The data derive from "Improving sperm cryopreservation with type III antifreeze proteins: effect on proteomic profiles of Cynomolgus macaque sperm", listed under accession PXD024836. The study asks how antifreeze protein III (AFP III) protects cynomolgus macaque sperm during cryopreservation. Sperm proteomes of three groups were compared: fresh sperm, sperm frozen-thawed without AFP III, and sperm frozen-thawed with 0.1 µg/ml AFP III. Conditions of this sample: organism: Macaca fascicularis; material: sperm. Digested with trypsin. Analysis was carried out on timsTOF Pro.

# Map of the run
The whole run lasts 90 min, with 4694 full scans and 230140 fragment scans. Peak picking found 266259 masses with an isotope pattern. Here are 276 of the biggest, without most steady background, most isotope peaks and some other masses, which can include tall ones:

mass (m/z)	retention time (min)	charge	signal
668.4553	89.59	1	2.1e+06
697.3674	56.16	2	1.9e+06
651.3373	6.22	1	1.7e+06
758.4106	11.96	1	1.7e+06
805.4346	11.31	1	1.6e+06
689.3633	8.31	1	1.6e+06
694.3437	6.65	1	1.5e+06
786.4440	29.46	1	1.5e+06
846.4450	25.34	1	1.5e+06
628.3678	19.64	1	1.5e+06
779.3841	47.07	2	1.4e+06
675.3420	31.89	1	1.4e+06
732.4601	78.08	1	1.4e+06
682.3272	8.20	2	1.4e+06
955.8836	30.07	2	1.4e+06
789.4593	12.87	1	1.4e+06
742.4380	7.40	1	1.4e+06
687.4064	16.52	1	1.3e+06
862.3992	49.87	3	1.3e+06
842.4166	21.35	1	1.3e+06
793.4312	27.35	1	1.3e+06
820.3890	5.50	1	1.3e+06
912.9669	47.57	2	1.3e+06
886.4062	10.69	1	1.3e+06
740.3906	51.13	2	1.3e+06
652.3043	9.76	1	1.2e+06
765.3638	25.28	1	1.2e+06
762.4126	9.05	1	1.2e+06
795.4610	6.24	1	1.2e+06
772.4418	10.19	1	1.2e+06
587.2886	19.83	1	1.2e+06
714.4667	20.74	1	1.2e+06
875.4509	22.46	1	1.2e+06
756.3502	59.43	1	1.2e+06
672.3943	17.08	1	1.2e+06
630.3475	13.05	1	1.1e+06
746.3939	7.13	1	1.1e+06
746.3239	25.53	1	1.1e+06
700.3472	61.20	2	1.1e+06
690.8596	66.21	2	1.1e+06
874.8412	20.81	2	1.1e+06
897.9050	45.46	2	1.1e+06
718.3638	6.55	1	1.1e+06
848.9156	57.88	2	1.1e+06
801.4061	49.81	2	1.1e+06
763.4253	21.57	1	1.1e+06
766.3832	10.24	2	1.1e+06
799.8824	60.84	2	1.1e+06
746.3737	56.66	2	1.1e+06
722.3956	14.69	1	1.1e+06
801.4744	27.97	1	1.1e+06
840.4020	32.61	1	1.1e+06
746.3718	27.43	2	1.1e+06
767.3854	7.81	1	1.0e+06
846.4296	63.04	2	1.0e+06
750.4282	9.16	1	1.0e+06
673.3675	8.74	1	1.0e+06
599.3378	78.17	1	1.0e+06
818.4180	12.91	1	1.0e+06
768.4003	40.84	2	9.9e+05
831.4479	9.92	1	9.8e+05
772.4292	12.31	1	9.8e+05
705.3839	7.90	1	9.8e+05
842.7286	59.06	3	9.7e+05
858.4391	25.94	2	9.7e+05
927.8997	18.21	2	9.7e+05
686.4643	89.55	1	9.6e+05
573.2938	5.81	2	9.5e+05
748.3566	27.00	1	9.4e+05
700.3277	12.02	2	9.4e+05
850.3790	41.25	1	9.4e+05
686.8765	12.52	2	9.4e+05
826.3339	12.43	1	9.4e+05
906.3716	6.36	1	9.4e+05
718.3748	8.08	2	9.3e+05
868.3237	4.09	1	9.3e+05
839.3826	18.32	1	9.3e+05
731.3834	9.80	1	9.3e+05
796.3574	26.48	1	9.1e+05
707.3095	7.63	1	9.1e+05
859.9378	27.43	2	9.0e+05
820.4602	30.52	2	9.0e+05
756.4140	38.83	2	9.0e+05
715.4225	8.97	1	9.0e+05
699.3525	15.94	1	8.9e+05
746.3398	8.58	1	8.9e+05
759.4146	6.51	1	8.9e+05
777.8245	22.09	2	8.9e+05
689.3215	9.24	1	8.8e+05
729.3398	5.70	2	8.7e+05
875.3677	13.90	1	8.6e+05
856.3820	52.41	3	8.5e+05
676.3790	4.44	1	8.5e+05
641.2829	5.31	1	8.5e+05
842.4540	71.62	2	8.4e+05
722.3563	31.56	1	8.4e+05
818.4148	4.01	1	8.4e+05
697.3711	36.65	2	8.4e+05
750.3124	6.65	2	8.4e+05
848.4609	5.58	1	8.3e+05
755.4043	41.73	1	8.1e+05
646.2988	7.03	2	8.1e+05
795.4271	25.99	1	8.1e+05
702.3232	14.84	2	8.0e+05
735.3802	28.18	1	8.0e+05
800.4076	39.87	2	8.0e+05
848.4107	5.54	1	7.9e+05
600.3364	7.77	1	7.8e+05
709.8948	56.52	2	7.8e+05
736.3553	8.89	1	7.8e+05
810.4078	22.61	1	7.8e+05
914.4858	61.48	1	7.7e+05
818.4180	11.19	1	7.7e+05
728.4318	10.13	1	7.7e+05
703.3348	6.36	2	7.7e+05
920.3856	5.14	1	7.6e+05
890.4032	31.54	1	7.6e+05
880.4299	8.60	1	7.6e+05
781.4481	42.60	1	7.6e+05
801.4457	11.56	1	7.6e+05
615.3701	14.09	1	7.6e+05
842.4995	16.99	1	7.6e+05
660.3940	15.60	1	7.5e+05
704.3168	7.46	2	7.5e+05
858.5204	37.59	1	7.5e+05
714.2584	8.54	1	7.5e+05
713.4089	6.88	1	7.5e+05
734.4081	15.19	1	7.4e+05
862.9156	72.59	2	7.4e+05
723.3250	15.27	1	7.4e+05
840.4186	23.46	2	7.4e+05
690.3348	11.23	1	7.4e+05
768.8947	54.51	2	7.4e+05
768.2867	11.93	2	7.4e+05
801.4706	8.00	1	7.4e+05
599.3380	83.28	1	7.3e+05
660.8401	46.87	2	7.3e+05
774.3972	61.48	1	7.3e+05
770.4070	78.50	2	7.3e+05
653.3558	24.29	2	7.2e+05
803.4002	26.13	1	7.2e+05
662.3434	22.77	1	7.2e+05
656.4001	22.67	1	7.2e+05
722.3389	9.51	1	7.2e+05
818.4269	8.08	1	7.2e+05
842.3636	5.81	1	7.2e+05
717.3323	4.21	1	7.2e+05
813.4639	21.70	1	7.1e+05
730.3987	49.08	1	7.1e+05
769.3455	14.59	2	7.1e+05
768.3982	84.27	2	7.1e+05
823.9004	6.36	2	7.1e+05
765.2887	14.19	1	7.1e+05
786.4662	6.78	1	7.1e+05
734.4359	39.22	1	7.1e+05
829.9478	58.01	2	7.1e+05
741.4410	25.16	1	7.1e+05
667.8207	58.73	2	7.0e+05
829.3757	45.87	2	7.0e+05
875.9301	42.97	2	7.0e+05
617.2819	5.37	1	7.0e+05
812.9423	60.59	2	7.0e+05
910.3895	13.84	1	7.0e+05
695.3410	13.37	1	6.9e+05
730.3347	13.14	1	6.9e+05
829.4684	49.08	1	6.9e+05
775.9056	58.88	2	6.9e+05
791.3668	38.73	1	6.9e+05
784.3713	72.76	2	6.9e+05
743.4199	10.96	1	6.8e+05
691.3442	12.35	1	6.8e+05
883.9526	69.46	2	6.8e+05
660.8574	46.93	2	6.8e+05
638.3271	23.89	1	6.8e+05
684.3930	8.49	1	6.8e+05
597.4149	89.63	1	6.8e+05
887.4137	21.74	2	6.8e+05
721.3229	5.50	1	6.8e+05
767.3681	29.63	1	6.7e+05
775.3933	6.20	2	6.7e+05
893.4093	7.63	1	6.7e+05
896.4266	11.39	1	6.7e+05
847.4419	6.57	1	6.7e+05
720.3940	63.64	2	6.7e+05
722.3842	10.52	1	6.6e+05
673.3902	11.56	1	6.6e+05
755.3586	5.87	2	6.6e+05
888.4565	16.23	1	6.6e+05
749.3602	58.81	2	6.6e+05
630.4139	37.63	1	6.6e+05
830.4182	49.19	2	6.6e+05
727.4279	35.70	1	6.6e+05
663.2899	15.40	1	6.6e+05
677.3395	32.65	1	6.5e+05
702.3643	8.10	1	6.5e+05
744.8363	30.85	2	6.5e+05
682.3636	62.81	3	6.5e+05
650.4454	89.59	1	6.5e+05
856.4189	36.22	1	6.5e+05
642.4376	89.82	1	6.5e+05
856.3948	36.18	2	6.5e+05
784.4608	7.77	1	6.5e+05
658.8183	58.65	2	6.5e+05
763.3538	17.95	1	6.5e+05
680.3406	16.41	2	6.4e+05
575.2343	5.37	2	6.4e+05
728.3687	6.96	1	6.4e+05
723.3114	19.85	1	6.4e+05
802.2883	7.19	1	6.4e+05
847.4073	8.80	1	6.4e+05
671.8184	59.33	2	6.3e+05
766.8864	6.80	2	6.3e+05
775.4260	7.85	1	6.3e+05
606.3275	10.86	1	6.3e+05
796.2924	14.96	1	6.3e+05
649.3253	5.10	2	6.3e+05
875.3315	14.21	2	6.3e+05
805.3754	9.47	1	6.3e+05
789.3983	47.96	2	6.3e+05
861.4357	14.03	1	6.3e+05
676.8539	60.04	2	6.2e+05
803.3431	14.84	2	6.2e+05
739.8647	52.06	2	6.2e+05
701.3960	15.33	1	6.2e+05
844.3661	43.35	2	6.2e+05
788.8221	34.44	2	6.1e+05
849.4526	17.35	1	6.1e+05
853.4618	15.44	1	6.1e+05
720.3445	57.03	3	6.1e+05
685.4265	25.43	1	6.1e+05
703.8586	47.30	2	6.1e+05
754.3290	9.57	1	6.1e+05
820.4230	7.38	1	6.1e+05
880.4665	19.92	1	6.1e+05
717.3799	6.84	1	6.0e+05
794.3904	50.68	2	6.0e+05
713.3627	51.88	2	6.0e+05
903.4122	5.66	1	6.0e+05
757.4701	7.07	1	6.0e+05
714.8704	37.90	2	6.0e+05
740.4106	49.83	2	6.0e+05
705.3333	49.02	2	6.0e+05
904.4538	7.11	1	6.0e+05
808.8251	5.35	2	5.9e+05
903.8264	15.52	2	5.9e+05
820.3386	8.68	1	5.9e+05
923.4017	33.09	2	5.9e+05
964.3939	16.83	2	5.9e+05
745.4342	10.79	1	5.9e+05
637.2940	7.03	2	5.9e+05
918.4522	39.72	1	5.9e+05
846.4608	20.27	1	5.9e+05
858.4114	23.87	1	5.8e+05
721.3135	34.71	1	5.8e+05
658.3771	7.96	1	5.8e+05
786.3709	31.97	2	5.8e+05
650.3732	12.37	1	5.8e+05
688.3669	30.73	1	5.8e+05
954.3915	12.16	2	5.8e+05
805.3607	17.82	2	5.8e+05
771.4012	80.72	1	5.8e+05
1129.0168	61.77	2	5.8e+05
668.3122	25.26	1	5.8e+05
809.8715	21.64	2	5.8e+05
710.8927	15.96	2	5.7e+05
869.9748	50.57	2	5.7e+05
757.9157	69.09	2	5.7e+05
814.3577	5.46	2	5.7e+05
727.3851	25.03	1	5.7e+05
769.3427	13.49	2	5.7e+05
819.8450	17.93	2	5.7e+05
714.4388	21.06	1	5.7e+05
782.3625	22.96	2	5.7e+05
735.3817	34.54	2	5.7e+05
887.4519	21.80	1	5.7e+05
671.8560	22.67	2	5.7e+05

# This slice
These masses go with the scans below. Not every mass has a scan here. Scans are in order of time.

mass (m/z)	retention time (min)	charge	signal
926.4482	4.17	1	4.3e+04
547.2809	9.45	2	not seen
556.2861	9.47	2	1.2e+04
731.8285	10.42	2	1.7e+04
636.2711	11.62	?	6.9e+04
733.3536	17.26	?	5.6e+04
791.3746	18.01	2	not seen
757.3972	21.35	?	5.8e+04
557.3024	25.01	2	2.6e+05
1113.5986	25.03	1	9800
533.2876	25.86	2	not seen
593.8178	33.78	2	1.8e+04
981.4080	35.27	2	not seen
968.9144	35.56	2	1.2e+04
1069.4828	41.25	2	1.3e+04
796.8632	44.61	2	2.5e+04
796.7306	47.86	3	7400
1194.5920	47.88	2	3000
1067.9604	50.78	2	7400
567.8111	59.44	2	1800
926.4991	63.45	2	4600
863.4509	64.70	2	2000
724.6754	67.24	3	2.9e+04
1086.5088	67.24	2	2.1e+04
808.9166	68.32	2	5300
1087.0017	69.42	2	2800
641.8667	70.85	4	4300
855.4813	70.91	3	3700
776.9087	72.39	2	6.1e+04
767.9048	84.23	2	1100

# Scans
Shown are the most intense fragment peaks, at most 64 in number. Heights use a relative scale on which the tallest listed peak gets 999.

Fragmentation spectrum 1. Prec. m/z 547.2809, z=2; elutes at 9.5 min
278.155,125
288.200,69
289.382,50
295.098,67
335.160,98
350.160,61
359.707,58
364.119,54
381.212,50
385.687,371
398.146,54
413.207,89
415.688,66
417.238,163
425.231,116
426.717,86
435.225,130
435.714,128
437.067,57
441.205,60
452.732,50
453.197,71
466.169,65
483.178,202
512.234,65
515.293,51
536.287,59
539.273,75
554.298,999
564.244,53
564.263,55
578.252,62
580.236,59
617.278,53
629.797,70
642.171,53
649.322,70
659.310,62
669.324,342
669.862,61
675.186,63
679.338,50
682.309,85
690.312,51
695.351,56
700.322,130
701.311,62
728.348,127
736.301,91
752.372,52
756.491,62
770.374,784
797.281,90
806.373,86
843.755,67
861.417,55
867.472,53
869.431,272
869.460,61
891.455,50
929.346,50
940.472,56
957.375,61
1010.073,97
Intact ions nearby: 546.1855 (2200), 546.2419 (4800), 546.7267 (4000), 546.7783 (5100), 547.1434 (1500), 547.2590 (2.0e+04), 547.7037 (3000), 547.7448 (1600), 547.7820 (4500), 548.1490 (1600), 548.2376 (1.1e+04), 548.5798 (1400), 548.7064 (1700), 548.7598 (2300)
ID: (pyro)-EIVTDHELR
How sure: 70%
Also possible: none in contention
Interpreted peaks:
  288.200 y2
  335.160 y5(2+)
  385.687 y6(2+)
  417.238 y3
  425.231 b4
  426.717 y7-NH3(2+)
  435.225 y7(2+)
  483.178 internal-TDHE
  536.287 y4-H2O
  554.298 y4
  659.310 b6-H2O
  669.324 y5
  752.372 y6-H2O
  770.374 y6
  806.373 b7
  869.460 y7

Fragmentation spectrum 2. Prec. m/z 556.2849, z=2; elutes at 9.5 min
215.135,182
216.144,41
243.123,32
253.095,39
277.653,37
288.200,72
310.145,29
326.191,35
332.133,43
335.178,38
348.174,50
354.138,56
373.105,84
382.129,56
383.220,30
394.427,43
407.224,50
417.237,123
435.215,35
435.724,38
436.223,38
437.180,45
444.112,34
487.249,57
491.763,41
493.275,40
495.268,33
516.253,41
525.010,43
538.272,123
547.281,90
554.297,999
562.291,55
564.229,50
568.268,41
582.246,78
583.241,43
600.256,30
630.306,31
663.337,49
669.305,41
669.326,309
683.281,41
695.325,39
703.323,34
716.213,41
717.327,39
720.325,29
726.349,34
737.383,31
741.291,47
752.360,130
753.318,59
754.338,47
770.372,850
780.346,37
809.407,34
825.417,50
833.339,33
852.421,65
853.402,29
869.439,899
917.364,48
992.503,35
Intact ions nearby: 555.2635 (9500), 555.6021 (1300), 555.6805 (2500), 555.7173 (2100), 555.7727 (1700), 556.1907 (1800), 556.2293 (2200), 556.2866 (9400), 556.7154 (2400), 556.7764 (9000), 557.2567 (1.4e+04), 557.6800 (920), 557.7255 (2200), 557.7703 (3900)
ID: EIVTDHELR
How sure: 99%
Also possible: none in contention
Interpreted peaks:
  215.135 a2
  277.653 y4(2+)
  288.200 y2
  354.138 internal-TDH
  382.129 internal-DHE
  417.237 y3
  491.763 y8(2+)
  547.281 p-H2O(2+)
  554.297 y4
  669.326 y5
  695.325 b6
  752.360 y6-H2O
  770.372 y6
  869.439 y7

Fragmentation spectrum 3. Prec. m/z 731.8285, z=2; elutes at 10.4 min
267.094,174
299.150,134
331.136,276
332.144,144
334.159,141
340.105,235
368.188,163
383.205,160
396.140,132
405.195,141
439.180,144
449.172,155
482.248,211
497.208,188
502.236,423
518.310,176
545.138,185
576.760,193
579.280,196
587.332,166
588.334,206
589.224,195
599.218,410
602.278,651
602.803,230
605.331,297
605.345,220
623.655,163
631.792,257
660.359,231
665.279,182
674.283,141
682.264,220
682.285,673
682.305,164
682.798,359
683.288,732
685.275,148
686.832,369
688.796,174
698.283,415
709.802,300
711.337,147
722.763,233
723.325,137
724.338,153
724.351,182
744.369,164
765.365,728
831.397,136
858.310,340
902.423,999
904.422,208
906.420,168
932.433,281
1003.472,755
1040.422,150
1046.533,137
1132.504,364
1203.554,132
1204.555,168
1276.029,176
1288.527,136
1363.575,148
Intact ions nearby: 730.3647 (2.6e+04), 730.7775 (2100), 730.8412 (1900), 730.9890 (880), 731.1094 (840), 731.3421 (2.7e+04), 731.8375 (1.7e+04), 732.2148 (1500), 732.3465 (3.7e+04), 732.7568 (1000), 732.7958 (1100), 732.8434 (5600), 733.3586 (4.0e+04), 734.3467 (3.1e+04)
ID: VC(cam)AETHC(cam)SMLVR
How sure: 99%
Also possible: none in contention
Interpreted peaks:
  331.136 b3
  502.236 y8(2+)
  518.310 y4
  587.332 y5-H2O
  602.278 y10(2+)
  605.345 y5
  682.305 y11(2+)
  698.283 b6
  723.325 p-NH3(2+)
  765.365 y6
  858.310 b7
  902.423 y7
  1003.472 y8
  1132.504 y9
  1203.554 y10
  1204.555 y10+i
  1288.527 b11
  1363.575 y11

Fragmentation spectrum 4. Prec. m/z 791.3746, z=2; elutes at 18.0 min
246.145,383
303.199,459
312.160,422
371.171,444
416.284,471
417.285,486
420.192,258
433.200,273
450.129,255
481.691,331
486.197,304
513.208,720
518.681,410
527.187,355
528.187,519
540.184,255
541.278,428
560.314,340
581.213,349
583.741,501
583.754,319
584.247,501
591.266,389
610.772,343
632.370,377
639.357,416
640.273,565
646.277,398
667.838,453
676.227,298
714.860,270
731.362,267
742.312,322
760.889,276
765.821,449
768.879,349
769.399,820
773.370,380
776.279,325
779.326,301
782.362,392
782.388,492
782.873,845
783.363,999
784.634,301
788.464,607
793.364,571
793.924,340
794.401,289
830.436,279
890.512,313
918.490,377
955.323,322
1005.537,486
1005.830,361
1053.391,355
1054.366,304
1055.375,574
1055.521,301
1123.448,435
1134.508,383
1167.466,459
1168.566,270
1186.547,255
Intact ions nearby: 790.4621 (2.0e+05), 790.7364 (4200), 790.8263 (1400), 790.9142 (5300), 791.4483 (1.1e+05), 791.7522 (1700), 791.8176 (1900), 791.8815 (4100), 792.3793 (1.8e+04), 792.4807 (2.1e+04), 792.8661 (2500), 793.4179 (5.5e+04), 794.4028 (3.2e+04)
ID: C(cam)SSDKDTC(cam)VLLVGK
How sure: 60%
Also possible: none in contention
Interpreted peaks:
  303.199 y3
  416.284 y4
  450.129 b4
  518.681 b9-NH3(2+)
  583.741 b10(2+)
  584.247 b10(2+)+i
  776.279 b7-H2O
  782.873 p-NH3(2+)
  788.464 y7
  1053.391 b9

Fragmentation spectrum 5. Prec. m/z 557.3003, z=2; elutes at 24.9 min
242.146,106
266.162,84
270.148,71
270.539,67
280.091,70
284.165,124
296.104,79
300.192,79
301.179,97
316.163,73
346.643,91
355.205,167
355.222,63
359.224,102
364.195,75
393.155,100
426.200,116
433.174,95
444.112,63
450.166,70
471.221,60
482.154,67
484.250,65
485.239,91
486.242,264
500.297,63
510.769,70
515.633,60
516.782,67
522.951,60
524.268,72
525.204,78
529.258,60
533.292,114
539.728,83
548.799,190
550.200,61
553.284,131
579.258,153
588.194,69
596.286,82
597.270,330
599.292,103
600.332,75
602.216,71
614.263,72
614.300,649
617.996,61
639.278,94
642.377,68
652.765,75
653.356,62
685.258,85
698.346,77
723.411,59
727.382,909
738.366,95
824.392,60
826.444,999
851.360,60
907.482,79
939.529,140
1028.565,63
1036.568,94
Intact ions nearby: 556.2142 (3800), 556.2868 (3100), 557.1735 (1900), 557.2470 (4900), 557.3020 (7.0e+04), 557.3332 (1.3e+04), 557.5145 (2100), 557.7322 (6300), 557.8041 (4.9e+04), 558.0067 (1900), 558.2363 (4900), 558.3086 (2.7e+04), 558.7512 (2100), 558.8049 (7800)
ID: SSLVIQMAHK
How sure: 99%
Also possible: none in contention
Interpreted peaks:
  242.146 internal-IQ
  284.165 y2
  355.205 y3
  364.195 y6(2+)
  484.250 b9(2+)
  486.242 y4
  500.297 b5
  597.270 y5-NH3
  614.300 y5
  727.382 y6
  826.444 y7
  939.529 y8

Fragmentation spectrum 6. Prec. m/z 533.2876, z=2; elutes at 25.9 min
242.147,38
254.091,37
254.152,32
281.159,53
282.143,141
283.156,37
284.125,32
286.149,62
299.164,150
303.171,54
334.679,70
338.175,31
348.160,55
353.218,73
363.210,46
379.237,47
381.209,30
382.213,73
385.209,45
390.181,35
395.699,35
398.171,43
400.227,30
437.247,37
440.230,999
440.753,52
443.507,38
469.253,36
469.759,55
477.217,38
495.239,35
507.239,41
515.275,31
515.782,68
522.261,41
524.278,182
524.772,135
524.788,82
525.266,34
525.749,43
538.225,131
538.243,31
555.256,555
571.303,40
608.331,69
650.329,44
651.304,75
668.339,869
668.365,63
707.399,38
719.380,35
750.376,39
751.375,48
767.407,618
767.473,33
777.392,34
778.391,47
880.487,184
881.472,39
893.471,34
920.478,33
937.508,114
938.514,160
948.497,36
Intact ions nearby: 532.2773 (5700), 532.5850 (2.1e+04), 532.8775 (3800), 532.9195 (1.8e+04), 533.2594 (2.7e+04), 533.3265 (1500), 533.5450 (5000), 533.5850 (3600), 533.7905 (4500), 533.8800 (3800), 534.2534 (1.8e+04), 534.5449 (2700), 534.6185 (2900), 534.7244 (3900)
ID: QGLVLDHGAR
How sure: 99%
Also possible: none in contention
Interpreted peaks:
  281.159 b3-H2O
  282.143 b3-NH3
  286.149 y3-NH3
  299.164 b3
  303.171 y3
  334.679 y6(2+)
  381.209 b4-NH3
  440.230 y4
  440.753 y8(2+)
  469.253 y9(2+)
  524.278 p-H2O(2+)
  524.772 p-NH3(2+)
  538.225 y5-NH3
  555.256 y5
  608.331 b6-H2O
  650.329 y6-H2O
  651.304 y6-NH3
  668.339 y6
  750.376 y7-NH3
  767.407 y7
  880.487 y8
  920.478 y9-NH3
  937.508 y9

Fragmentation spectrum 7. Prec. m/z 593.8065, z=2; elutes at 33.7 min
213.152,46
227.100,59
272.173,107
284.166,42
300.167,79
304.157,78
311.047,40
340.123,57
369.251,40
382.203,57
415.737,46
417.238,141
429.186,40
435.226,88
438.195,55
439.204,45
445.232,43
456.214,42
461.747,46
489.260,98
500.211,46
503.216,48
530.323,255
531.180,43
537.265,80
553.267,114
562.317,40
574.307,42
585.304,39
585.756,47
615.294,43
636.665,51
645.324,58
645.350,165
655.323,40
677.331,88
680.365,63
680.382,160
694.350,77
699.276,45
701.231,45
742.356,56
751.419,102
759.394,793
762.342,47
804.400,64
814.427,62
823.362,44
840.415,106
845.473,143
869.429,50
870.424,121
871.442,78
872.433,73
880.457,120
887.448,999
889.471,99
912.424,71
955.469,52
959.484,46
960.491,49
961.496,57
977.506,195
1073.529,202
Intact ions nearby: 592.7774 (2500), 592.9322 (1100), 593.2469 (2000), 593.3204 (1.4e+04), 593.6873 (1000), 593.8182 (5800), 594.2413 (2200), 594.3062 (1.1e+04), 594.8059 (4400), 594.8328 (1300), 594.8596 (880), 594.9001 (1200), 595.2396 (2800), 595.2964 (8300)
ID: IWQNDILER
How sure: 99%
Also possible: none in contention
Interpreted peaks:
  272.173 a2
  300.167 b2
  304.157 y2
  417.238 y3
  429.186 internal-WQN
  435.226 y7-H2O(2+)
  530.323 y4
  537.265 y8(2+)
  585.304 p-NH3(2+)
  645.350 y5
  742.356 y6-NH3
  759.394 y6
  869.429 y7-H2O
  870.424 y7-NH3
  887.448 y7
  1073.529 y8

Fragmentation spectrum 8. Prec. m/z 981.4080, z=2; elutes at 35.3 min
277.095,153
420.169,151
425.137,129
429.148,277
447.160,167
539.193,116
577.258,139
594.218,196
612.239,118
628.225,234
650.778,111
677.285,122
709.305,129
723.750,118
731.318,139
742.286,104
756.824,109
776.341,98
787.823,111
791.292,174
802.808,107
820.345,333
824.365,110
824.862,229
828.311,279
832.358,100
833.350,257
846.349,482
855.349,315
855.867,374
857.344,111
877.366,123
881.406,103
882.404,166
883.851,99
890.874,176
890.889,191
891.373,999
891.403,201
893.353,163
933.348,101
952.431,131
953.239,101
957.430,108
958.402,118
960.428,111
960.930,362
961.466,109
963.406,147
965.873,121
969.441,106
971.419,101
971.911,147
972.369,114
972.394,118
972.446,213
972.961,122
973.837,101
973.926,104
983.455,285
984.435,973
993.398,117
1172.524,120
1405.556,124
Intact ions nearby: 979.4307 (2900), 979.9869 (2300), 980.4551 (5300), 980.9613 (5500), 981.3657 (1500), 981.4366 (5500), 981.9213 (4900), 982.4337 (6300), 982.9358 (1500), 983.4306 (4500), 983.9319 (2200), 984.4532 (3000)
ID: QAHGYPDLSTTYC(cam)GSAAY
How sure: 65%
Also possible: none in contention
Interpreted peaks:
  577.258 b11-H2O(2+)
  776.341 b14(2+)
  791.292 y7
  846.349 b16-H2O(2+)
  855.349 b16(2+)
  882.404 b8
  890.889 b17(2+)
  952.431 b9-NH3
  969.441 b9
  993.398 y9

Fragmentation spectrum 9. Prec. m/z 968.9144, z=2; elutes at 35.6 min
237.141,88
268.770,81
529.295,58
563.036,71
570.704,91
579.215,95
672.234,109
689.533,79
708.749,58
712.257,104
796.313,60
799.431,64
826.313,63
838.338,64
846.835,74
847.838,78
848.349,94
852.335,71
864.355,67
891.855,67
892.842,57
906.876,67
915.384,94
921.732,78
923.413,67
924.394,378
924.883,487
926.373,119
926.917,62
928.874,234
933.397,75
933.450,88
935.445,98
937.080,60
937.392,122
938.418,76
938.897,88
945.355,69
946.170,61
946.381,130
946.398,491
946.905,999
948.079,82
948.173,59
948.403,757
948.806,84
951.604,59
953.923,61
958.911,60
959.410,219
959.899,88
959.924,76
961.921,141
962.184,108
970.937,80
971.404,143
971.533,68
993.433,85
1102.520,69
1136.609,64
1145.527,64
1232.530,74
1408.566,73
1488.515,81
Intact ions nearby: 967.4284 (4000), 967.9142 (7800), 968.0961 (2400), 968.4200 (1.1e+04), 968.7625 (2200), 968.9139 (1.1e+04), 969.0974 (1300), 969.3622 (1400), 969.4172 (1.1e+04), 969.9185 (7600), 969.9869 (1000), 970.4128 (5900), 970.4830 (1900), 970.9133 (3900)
ID: unassigned

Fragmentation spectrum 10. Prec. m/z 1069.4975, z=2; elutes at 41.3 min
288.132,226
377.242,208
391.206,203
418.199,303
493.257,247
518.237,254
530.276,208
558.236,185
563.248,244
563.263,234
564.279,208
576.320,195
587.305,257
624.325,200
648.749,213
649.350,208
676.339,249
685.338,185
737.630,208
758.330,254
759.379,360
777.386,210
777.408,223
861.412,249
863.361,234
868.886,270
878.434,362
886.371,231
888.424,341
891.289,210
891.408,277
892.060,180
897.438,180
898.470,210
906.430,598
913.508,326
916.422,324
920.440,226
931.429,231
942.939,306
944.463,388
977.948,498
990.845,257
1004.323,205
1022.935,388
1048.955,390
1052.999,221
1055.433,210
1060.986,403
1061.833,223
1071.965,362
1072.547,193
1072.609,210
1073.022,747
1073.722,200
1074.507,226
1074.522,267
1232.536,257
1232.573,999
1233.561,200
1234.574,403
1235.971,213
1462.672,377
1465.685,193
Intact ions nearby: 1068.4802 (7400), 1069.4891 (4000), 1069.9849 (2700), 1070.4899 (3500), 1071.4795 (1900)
ID: IAAFC(cam)LTEPASGSDAASVQSR
How sure: 60%
Also possible: none in contention
Interpreted peaks:
  563.263 b5
  576.320 y5
  676.339 b6
  759.379 b7-H2O
  777.386 b7
  878.434 a8
  888.424 b8-H2O
  906.430 b8
  920.440 y9
  1060.986 p-NH3(2+)
  1074.522 b10
  1232.573 y13
  1462.672 y15

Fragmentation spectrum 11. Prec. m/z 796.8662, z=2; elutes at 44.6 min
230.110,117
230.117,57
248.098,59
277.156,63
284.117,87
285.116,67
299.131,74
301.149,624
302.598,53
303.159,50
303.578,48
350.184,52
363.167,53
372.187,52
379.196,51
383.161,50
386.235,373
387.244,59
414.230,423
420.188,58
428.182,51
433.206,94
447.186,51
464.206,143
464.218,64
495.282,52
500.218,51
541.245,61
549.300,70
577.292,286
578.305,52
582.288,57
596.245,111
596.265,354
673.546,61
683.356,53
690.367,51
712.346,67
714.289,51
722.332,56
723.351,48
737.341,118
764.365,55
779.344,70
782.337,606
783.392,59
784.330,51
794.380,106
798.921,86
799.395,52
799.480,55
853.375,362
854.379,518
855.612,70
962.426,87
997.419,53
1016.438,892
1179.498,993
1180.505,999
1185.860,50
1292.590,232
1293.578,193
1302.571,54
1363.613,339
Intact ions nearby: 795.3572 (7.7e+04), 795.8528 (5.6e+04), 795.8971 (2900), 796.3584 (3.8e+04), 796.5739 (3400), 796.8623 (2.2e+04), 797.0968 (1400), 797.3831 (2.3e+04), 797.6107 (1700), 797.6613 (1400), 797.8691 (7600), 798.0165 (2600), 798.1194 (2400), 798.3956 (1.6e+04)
ID: TQAIYYAWYEER
How sure: 99%
Also possible: none in contention
Interpreted peaks:
  230.117 b2
  284.117 b3-NH3
  301.149 b3
  386.235 a4
  414.230 b4
  433.206 y3
  500.218 y7-NH3(2+)
  549.300 a5
  577.292 b5
  596.265 y4
  722.332 b6-H2O
  737.341 y11-H2O(2+)
  782.337 y5
  794.380 b7-NH3
  853.375 y6
  1016.438 y7
  1179.498 y8
  1180.505 y8+i
  1292.590 y9
  1363.613 y10

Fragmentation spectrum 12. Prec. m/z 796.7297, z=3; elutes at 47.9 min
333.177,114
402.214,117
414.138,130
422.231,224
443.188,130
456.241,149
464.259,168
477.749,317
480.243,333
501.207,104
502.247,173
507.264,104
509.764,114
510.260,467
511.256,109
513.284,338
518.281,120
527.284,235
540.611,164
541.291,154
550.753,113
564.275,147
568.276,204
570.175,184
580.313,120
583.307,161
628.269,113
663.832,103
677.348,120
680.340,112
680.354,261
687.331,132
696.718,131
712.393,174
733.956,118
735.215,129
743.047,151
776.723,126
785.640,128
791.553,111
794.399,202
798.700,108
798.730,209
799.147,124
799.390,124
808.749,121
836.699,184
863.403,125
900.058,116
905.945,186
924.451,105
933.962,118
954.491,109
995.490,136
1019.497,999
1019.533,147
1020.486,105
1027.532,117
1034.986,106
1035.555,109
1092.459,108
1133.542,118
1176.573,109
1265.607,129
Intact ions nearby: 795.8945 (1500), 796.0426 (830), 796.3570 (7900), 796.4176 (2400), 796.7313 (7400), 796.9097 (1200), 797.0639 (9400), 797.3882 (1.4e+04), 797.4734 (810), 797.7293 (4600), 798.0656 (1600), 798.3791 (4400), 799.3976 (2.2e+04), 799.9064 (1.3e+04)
ID: LIGDAAK(carb)NQVAMNPQNTVFDAK
How sure: 90%
Also possible: none in contention
Interpreted peaks:
  333.177 y3
  477.749 b9(2+)
  480.243 y4
  510.260 y9(2+)
  518.281 b10-H2O(2+)
  527.284 b10(2+)
  541.291 b6
  680.354 y6
  712.393 b7
  794.399 y7
  924.451 y16(2+)
  954.491 b9
  995.490 y18(2+)
  1019.497 b19-H2O(2+)
  1035.555 b10-H2O
  1133.542 y10

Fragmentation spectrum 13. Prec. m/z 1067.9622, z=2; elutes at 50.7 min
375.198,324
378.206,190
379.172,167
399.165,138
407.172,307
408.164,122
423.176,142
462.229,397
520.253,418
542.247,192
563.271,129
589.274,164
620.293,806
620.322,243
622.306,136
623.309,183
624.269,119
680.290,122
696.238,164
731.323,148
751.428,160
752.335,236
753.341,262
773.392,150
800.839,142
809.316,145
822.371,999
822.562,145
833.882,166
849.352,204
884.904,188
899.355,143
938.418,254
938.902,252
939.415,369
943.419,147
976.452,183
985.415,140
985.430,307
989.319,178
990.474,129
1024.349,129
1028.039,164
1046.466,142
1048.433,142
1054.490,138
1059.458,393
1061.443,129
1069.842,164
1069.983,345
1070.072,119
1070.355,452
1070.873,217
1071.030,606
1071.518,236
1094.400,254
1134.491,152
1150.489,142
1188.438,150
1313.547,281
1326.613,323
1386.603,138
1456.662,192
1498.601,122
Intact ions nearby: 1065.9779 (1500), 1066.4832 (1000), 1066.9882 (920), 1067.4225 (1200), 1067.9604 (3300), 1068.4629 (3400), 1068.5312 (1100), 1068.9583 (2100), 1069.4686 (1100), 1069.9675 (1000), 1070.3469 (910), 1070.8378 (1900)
ID: C(cam)VFIC(cam)ENNLYAMGTSAER
How sure: 99%
Also possible: none in contention
Interpreted peaks:
  375.198 y3
  379.172 a3
  407.172 b3
  462.229 y4
  520.253 b4
  563.271 y5
  620.293 y6
  680.290 b5
  809.316 b6
  822.371 y8
  938.418 y16(2+)
  985.430 y9
  1059.458 p-NH3(2+)
  1150.489 b9
  1313.547 b10
  1326.613 y12
  1498.601 b12-NH3

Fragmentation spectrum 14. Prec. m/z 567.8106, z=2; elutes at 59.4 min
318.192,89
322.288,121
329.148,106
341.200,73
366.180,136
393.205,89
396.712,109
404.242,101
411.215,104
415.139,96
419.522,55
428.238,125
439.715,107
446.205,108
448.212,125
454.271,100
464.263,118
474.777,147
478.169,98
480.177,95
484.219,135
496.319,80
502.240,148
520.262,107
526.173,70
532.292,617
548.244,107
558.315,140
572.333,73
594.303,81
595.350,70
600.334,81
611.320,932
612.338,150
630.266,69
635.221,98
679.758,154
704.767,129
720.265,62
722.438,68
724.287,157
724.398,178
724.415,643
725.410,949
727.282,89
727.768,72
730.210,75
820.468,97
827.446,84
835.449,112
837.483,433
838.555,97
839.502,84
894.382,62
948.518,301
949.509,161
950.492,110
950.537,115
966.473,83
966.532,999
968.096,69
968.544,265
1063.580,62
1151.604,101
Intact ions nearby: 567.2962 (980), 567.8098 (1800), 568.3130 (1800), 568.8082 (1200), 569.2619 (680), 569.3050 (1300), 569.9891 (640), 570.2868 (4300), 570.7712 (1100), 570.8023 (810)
ID: APELLFFAAR
How sure: 99%
Also possible: none in contention
Interpreted peaks:
  393.205 b4-H2O
  411.215 b4
  464.263 y4
  532.292 y9(2+)
  594.303 y5-NH3
  600.334 internal-PELLF
  611.320 y5
  724.415 y6
  820.468 y7-NH3
  837.483 y7
  948.518 y8-H2O
  949.509 y8-NH3
  966.532 y8
  1063.580 y9

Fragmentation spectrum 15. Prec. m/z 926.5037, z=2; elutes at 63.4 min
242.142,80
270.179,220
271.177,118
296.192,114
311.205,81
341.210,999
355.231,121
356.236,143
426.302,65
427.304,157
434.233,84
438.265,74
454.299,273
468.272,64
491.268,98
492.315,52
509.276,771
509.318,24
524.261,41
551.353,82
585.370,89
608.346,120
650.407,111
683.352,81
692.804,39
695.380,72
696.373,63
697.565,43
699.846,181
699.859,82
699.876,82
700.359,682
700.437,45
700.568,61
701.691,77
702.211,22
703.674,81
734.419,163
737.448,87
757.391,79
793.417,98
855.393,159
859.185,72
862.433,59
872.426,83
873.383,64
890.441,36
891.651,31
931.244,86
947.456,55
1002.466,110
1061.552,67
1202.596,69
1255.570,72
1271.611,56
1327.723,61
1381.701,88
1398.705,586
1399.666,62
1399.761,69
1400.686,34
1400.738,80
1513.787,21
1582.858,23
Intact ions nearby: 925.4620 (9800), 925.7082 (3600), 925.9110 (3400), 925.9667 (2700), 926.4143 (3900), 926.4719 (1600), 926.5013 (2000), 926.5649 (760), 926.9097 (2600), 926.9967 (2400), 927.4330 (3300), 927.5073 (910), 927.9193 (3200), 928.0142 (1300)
ID: GLVAIPVSIFC(cam)SVPHQK
How sure: 99%
Also possible: none in contention
Interpreted peaks:
  270.179 b3
  341.210 b4
  426.302 a5
  454.299 b5
  491.268 y4-H2O
  509.276 y4
  551.353 b6
  608.346 y5
  650.407 b7
  695.380 y6
  699.859 y12(2+)
  737.448 b8
  1002.466 y8
  1202.596 y10
  1381.701 y12-NH3
  1398.705 y12

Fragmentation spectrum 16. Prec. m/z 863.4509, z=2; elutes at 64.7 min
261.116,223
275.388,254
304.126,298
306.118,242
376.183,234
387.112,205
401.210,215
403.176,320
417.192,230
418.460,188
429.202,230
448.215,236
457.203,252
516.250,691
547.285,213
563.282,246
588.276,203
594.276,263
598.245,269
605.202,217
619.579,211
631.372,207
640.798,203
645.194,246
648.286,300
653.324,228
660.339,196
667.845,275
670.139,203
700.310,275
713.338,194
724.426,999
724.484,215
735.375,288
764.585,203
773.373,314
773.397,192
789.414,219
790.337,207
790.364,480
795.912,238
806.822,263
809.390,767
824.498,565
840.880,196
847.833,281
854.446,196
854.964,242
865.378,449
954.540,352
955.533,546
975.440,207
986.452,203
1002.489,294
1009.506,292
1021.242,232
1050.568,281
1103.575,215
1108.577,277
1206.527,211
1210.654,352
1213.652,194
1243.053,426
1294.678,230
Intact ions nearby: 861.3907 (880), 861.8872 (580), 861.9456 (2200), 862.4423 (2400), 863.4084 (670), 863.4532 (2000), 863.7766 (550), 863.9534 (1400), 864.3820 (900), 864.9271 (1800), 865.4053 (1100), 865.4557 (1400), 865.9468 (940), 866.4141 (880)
ID: TSDVLNAAMVPLIEPR
How sure: 90%
Also possible: none in contention
Interpreted peaks:
  401.210 y3
  403.176 b4
  724.426 y6
  854.446 p-H2O(2+)
  854.964 p-NH3(2+)
  954.540 y8
  1002.489 b10
  1210.654 y11

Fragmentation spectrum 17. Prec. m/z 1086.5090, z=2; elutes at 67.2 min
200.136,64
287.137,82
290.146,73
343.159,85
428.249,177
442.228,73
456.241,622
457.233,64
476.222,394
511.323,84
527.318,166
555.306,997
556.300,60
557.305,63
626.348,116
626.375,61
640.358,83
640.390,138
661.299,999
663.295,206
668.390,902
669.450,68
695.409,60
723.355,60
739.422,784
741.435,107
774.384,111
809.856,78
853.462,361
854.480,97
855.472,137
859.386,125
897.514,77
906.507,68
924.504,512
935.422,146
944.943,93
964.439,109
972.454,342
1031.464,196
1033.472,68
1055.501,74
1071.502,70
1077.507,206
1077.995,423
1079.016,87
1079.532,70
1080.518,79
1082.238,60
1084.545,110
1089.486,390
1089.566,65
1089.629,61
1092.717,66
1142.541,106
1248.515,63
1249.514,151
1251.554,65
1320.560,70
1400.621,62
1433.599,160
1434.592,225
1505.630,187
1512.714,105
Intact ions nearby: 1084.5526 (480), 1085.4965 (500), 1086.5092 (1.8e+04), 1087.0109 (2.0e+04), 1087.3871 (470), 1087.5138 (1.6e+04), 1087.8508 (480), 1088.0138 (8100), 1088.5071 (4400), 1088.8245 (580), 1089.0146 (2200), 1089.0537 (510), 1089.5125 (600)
ID: DLGGIVLANAC(cam)GPC(cam)IGQWDR
How sure: 99%
Also possible: none in contention
Interpreted peaks:
  290.146 y2
  343.159 b4
  428.249 a5
  456.241 b5
  476.222 y3
  527.318 a6
  555.306 b6
  661.299 y5
  668.390 b7
  739.422 b8
  774.384 y6
  853.462 b9
  906.507 b10-H2O
  924.504 b10
  935.422 y17-NH3(2+)
  972.454 y18(2+)
  1031.464 y8
  1077.507 p-H2O(2+)
  1077.995 p-NH3(2+)
  1084.545 b11
  1248.515 y10
  1433.599 y12
  1434.592 y12+i

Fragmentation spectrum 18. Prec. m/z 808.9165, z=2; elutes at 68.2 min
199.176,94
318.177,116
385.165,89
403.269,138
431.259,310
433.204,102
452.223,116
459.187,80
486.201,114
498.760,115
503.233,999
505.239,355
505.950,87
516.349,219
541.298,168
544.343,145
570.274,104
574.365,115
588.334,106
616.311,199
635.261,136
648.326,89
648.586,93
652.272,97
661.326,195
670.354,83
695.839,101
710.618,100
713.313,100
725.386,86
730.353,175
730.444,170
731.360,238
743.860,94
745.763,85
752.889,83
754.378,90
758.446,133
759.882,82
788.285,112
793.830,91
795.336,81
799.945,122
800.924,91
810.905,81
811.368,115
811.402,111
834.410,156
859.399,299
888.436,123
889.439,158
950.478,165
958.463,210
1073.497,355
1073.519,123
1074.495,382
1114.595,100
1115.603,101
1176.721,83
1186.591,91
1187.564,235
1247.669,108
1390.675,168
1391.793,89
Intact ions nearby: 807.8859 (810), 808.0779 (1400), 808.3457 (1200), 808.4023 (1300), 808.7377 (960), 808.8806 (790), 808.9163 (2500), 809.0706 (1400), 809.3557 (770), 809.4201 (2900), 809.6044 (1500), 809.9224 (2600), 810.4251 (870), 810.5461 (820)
ID: LLGFLDVENIPC(cam)AR
How sure: 99%
Also possible: none in contention
Interpreted peaks:
  199.176 a2
  318.177 internal-LGF
  431.259 b4
  433.204 internal-GFLD
  486.201 y4-NH3
  503.233 y4
  516.349 a5
  544.343 b5
  616.311 y5
  695.839 y12(2+)
  730.353 y6
  730.444 a7
  743.860 y13-NH3(2+)
  758.446 b7
  859.399 y7
  958.463 y8
  1073.497 y9
  1074.495 y9+i
  1114.595 b10
  1115.603 b10+i
  1186.591 y10
  1390.675 y12

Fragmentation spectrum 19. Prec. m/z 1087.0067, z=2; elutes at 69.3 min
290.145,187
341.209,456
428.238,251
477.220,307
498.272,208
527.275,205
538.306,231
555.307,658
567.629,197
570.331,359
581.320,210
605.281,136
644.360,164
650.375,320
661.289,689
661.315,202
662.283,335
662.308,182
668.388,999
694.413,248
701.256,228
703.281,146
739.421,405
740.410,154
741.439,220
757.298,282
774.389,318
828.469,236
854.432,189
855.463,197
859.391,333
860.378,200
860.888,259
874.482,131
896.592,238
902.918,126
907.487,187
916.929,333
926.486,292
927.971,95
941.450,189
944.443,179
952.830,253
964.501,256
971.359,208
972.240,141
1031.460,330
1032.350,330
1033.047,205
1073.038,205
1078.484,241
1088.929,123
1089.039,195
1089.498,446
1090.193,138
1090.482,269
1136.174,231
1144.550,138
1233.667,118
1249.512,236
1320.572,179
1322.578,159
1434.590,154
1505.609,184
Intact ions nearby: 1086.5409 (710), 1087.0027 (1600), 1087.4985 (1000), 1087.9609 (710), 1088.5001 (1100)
Relative to scan 17, the neutral mass is about 1.00 Da heavier. The peaks in common include scan 17's b6, b7, b8, y2, y5, y6 and y8. Shifted by that mass: that scan's y12 to 1434.590.
ID: DLGGIVLAN(deam)AC(cam)GPC(cam)IGQWDR
How sure: 65%
Also possible: DLGGIVLANAC(cam)GPC(cam)IGQ(deam)WDR, 10%
Positional isomers that this scan does not fully resolve.
Interpreted peaks for the leading candidate:
  290.145 y2
  555.307 b6
  650.375 b7-H2O
  661.315 y5
  668.388 b7
  739.421 b8
  774.389 y6
  859.391 y15(2+)
  907.487 b10-H2O
  944.443 y17(2+)
  1031.460 y8
  1078.484 p-NH3(2+)
  1434.590 y12
  1505.609 y13

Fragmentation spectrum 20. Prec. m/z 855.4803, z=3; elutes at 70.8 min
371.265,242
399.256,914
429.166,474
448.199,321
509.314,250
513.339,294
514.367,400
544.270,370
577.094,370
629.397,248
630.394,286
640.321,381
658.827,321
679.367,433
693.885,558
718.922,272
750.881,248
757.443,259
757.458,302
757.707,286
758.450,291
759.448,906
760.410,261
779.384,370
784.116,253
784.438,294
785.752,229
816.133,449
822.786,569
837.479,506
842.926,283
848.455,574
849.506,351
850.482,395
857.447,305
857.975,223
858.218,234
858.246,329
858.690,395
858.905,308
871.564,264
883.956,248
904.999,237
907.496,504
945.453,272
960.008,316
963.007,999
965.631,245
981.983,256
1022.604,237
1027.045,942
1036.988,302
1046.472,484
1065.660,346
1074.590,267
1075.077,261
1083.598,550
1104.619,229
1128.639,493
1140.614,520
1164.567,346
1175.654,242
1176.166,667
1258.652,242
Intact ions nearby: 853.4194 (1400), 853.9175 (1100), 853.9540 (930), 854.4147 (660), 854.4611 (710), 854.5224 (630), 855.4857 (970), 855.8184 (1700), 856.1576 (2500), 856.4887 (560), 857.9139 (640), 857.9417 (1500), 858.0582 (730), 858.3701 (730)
ID: TLAIIKPDIVDKEEEIQDIILR
How sure: 90%
Also possible: none in contention
Interpreted peaks:
  371.265 a4
  399.256 b4
  514.367 y4
  629.397 y5
  718.922 b13(2+)
  750.881 y12(2+)
  757.458 y6
  848.455 y14-NH3(2+)
  960.008 b17-NH3(2+)
  963.007 y16(2+)
  1027.045 y17(2+)
  1074.590 y18-H2O(2+)
  1075.077 y18-NH3(2+)
  1083.598 y18(2+)
  1128.639 y9
  1175.654 y20(2+)
  1176.166 y20(2+)+i

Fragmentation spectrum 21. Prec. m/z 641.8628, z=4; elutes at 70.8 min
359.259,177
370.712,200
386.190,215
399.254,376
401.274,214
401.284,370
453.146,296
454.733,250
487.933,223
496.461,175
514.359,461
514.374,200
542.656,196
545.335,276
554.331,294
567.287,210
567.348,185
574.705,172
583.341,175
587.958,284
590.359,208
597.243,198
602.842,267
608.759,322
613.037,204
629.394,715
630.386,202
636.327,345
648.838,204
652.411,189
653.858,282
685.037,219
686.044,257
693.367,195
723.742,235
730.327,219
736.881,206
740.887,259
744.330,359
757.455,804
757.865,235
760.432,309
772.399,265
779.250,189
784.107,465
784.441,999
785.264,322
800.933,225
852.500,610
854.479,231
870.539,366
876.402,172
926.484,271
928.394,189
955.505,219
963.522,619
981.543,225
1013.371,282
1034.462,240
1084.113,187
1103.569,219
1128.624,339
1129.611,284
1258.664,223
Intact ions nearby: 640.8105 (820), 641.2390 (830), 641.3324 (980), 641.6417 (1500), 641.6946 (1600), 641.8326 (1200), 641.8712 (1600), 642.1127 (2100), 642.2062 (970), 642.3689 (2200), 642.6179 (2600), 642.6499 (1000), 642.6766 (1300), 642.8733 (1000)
Same neutral mass as scan 20, at another charge and at about the same time. Shared peaks include that scan's b4, y4, y5, y6 and y9.
ID: TLAIIKPDIVDKEEEIQDIILR
How sure: 99%
Also possible: none in contention
Interpreted peaks:
  370.712 y6-NH3(2+)
  399.254 b4
  401.284 y3
  514.374 y4
  590.359 b11(2+)
  629.394 y5
  685.037 y17(3+)
  757.455 y6
  760.432 y19(3+)
  784.107 y20(3+)
  784.441 y20(3+)+i
  870.539 y7
  1128.624 y9

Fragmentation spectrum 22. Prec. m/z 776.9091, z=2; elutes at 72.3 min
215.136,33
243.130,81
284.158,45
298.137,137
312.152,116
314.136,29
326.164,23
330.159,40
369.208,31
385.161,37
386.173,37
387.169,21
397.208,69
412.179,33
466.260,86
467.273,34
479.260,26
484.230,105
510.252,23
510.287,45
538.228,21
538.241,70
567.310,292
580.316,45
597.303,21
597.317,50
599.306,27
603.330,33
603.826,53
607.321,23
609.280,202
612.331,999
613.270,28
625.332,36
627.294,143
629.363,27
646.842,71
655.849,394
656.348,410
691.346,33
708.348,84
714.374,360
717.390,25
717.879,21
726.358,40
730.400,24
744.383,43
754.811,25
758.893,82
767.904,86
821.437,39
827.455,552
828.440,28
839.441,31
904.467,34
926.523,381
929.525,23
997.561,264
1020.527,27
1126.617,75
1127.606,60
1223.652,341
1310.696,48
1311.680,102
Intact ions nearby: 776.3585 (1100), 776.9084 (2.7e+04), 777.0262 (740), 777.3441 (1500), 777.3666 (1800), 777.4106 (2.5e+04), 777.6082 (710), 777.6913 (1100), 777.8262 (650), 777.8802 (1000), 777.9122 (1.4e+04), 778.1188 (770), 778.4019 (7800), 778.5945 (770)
ID: ELSPEAVLFTYVGK
How sure: 99%
Also possible: none in contention
Interpreted peaks:
  215.136 a2
  243.130 b2
  298.137 internal-PEA
  312.152 b3-H2O
  330.159 b3
  466.260 y4
  510.287 internal-PEAVL
  538.241 b5-H2O
  567.310 y5
  603.330 y11-H2O(2+)
  603.826 y11-NH3(2+)
  609.280 b6-H2O
  612.331 y11(2+)
  627.294 b6
  646.842 y12-H2O(2+)
  655.849 y12(2+)
  656.348 y12(2+)+i
  708.348 b7-H2O
  714.374 y6
  726.358 b7
  767.904 p-H2O(2+)
  821.437 b8-H2O
  827.455 y7
  839.441 b8
  926.523 y8
  997.561 y9
  1223.652 y11
  1310.696 y12

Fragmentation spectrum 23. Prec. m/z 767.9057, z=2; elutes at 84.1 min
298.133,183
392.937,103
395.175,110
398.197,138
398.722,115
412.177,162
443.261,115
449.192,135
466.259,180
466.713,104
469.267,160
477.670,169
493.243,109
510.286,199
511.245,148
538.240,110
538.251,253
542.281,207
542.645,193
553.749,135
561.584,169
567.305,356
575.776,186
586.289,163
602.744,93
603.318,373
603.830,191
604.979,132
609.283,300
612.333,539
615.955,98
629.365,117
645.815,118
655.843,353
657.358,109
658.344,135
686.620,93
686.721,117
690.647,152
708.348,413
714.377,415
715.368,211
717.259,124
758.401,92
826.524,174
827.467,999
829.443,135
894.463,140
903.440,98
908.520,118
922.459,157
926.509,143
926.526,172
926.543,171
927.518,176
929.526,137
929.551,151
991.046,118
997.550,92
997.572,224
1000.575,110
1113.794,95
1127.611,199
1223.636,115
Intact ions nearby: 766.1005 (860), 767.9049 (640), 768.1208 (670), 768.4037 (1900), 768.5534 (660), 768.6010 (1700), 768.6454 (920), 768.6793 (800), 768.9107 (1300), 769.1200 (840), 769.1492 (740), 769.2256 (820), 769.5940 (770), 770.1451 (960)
Compared with scan 22, the neutral mass is about 18.01 Da lighter. Recurring here: that scan's y5, y6, y7, y8, y9, y11, y11(2+) and y12(2+). Moved by the same mass: that scan's b6 to 609.283, b7 to 708.348.
ID: (pyro)-ELSPEAVLFTYVGK
How sure: 75%
Also possible: none in contention
Interpreted peaks:
  466.259 y4
  510.286 internal-PEAVL
  538.251 b5
  567.305 y5
  603.318 y11-H2O(2+)
  603.830 y11-NH3(2+)
  609.283 b6
  612.333 y11(2+)
  655.843 y12(2+)
  657.358 internal-PEAVLF
  708.348 b7
  714.377 y6
  827.467 y7
  908.520 y8-H2O
  926.543 y8
  997.572 y9
  1223.636 y11

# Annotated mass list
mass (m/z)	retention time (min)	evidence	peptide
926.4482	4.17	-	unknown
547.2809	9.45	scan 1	(pyro)-EIVTDHELR (uncertain)
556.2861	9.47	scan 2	EIVTDHELR
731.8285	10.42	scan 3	VC(cam)AETHC(cam)SMLVR
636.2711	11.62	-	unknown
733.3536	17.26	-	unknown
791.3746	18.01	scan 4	C(cam)SSDKDTC(cam)VLLVGK (uncertain)
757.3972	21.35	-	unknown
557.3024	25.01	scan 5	SSLVIQMAHK
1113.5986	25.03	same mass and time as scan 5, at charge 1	SSLVIQMAHK
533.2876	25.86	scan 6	QGLVLDHGAR
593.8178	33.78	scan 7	IWQNDILER
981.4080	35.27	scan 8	QAHGYPDLSTTYC(cam)GSAAY (uncertain)
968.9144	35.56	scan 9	unknown
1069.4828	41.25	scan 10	IAAFC(cam)LTEPASGSDAASVQSR (uncertain)
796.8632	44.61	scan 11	TQAIYYAWYEER
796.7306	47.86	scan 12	LIGDAAK(carb)NQVAMNPQNTVFDAK
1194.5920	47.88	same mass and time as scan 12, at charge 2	LIGDAAK(carb)NQVAMNPQNTVFDAK
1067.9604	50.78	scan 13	C(cam)VFIC(cam)ENNLYAMGTSAER
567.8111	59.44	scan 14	APELLFFAAR
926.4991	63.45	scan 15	GLVAIPVSIFC(cam)SVPHQK
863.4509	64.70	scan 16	TSDVLNAAMVPLIEPR
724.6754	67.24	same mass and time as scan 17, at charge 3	DLGGIVLANAC(cam)GPC(cam)IGQWDR
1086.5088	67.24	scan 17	DLGGIVLANAC(cam)GPC(cam)IGQWDR
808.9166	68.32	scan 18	LLGFLDVENIPC(cam)AR
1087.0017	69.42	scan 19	DLGGIVLAN(deam)AC(cam)GPC(cam)IGQWDR (uncertain)
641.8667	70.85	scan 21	TLAIIKPDIVDKEEEIQDIILR
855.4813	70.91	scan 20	TLAIIKPDIVDKEEEIQDIILR
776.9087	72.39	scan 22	ELSPEAVLFTYVGK
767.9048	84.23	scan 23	(pyro)-ELSPEAVLFTYVGK (uncertain)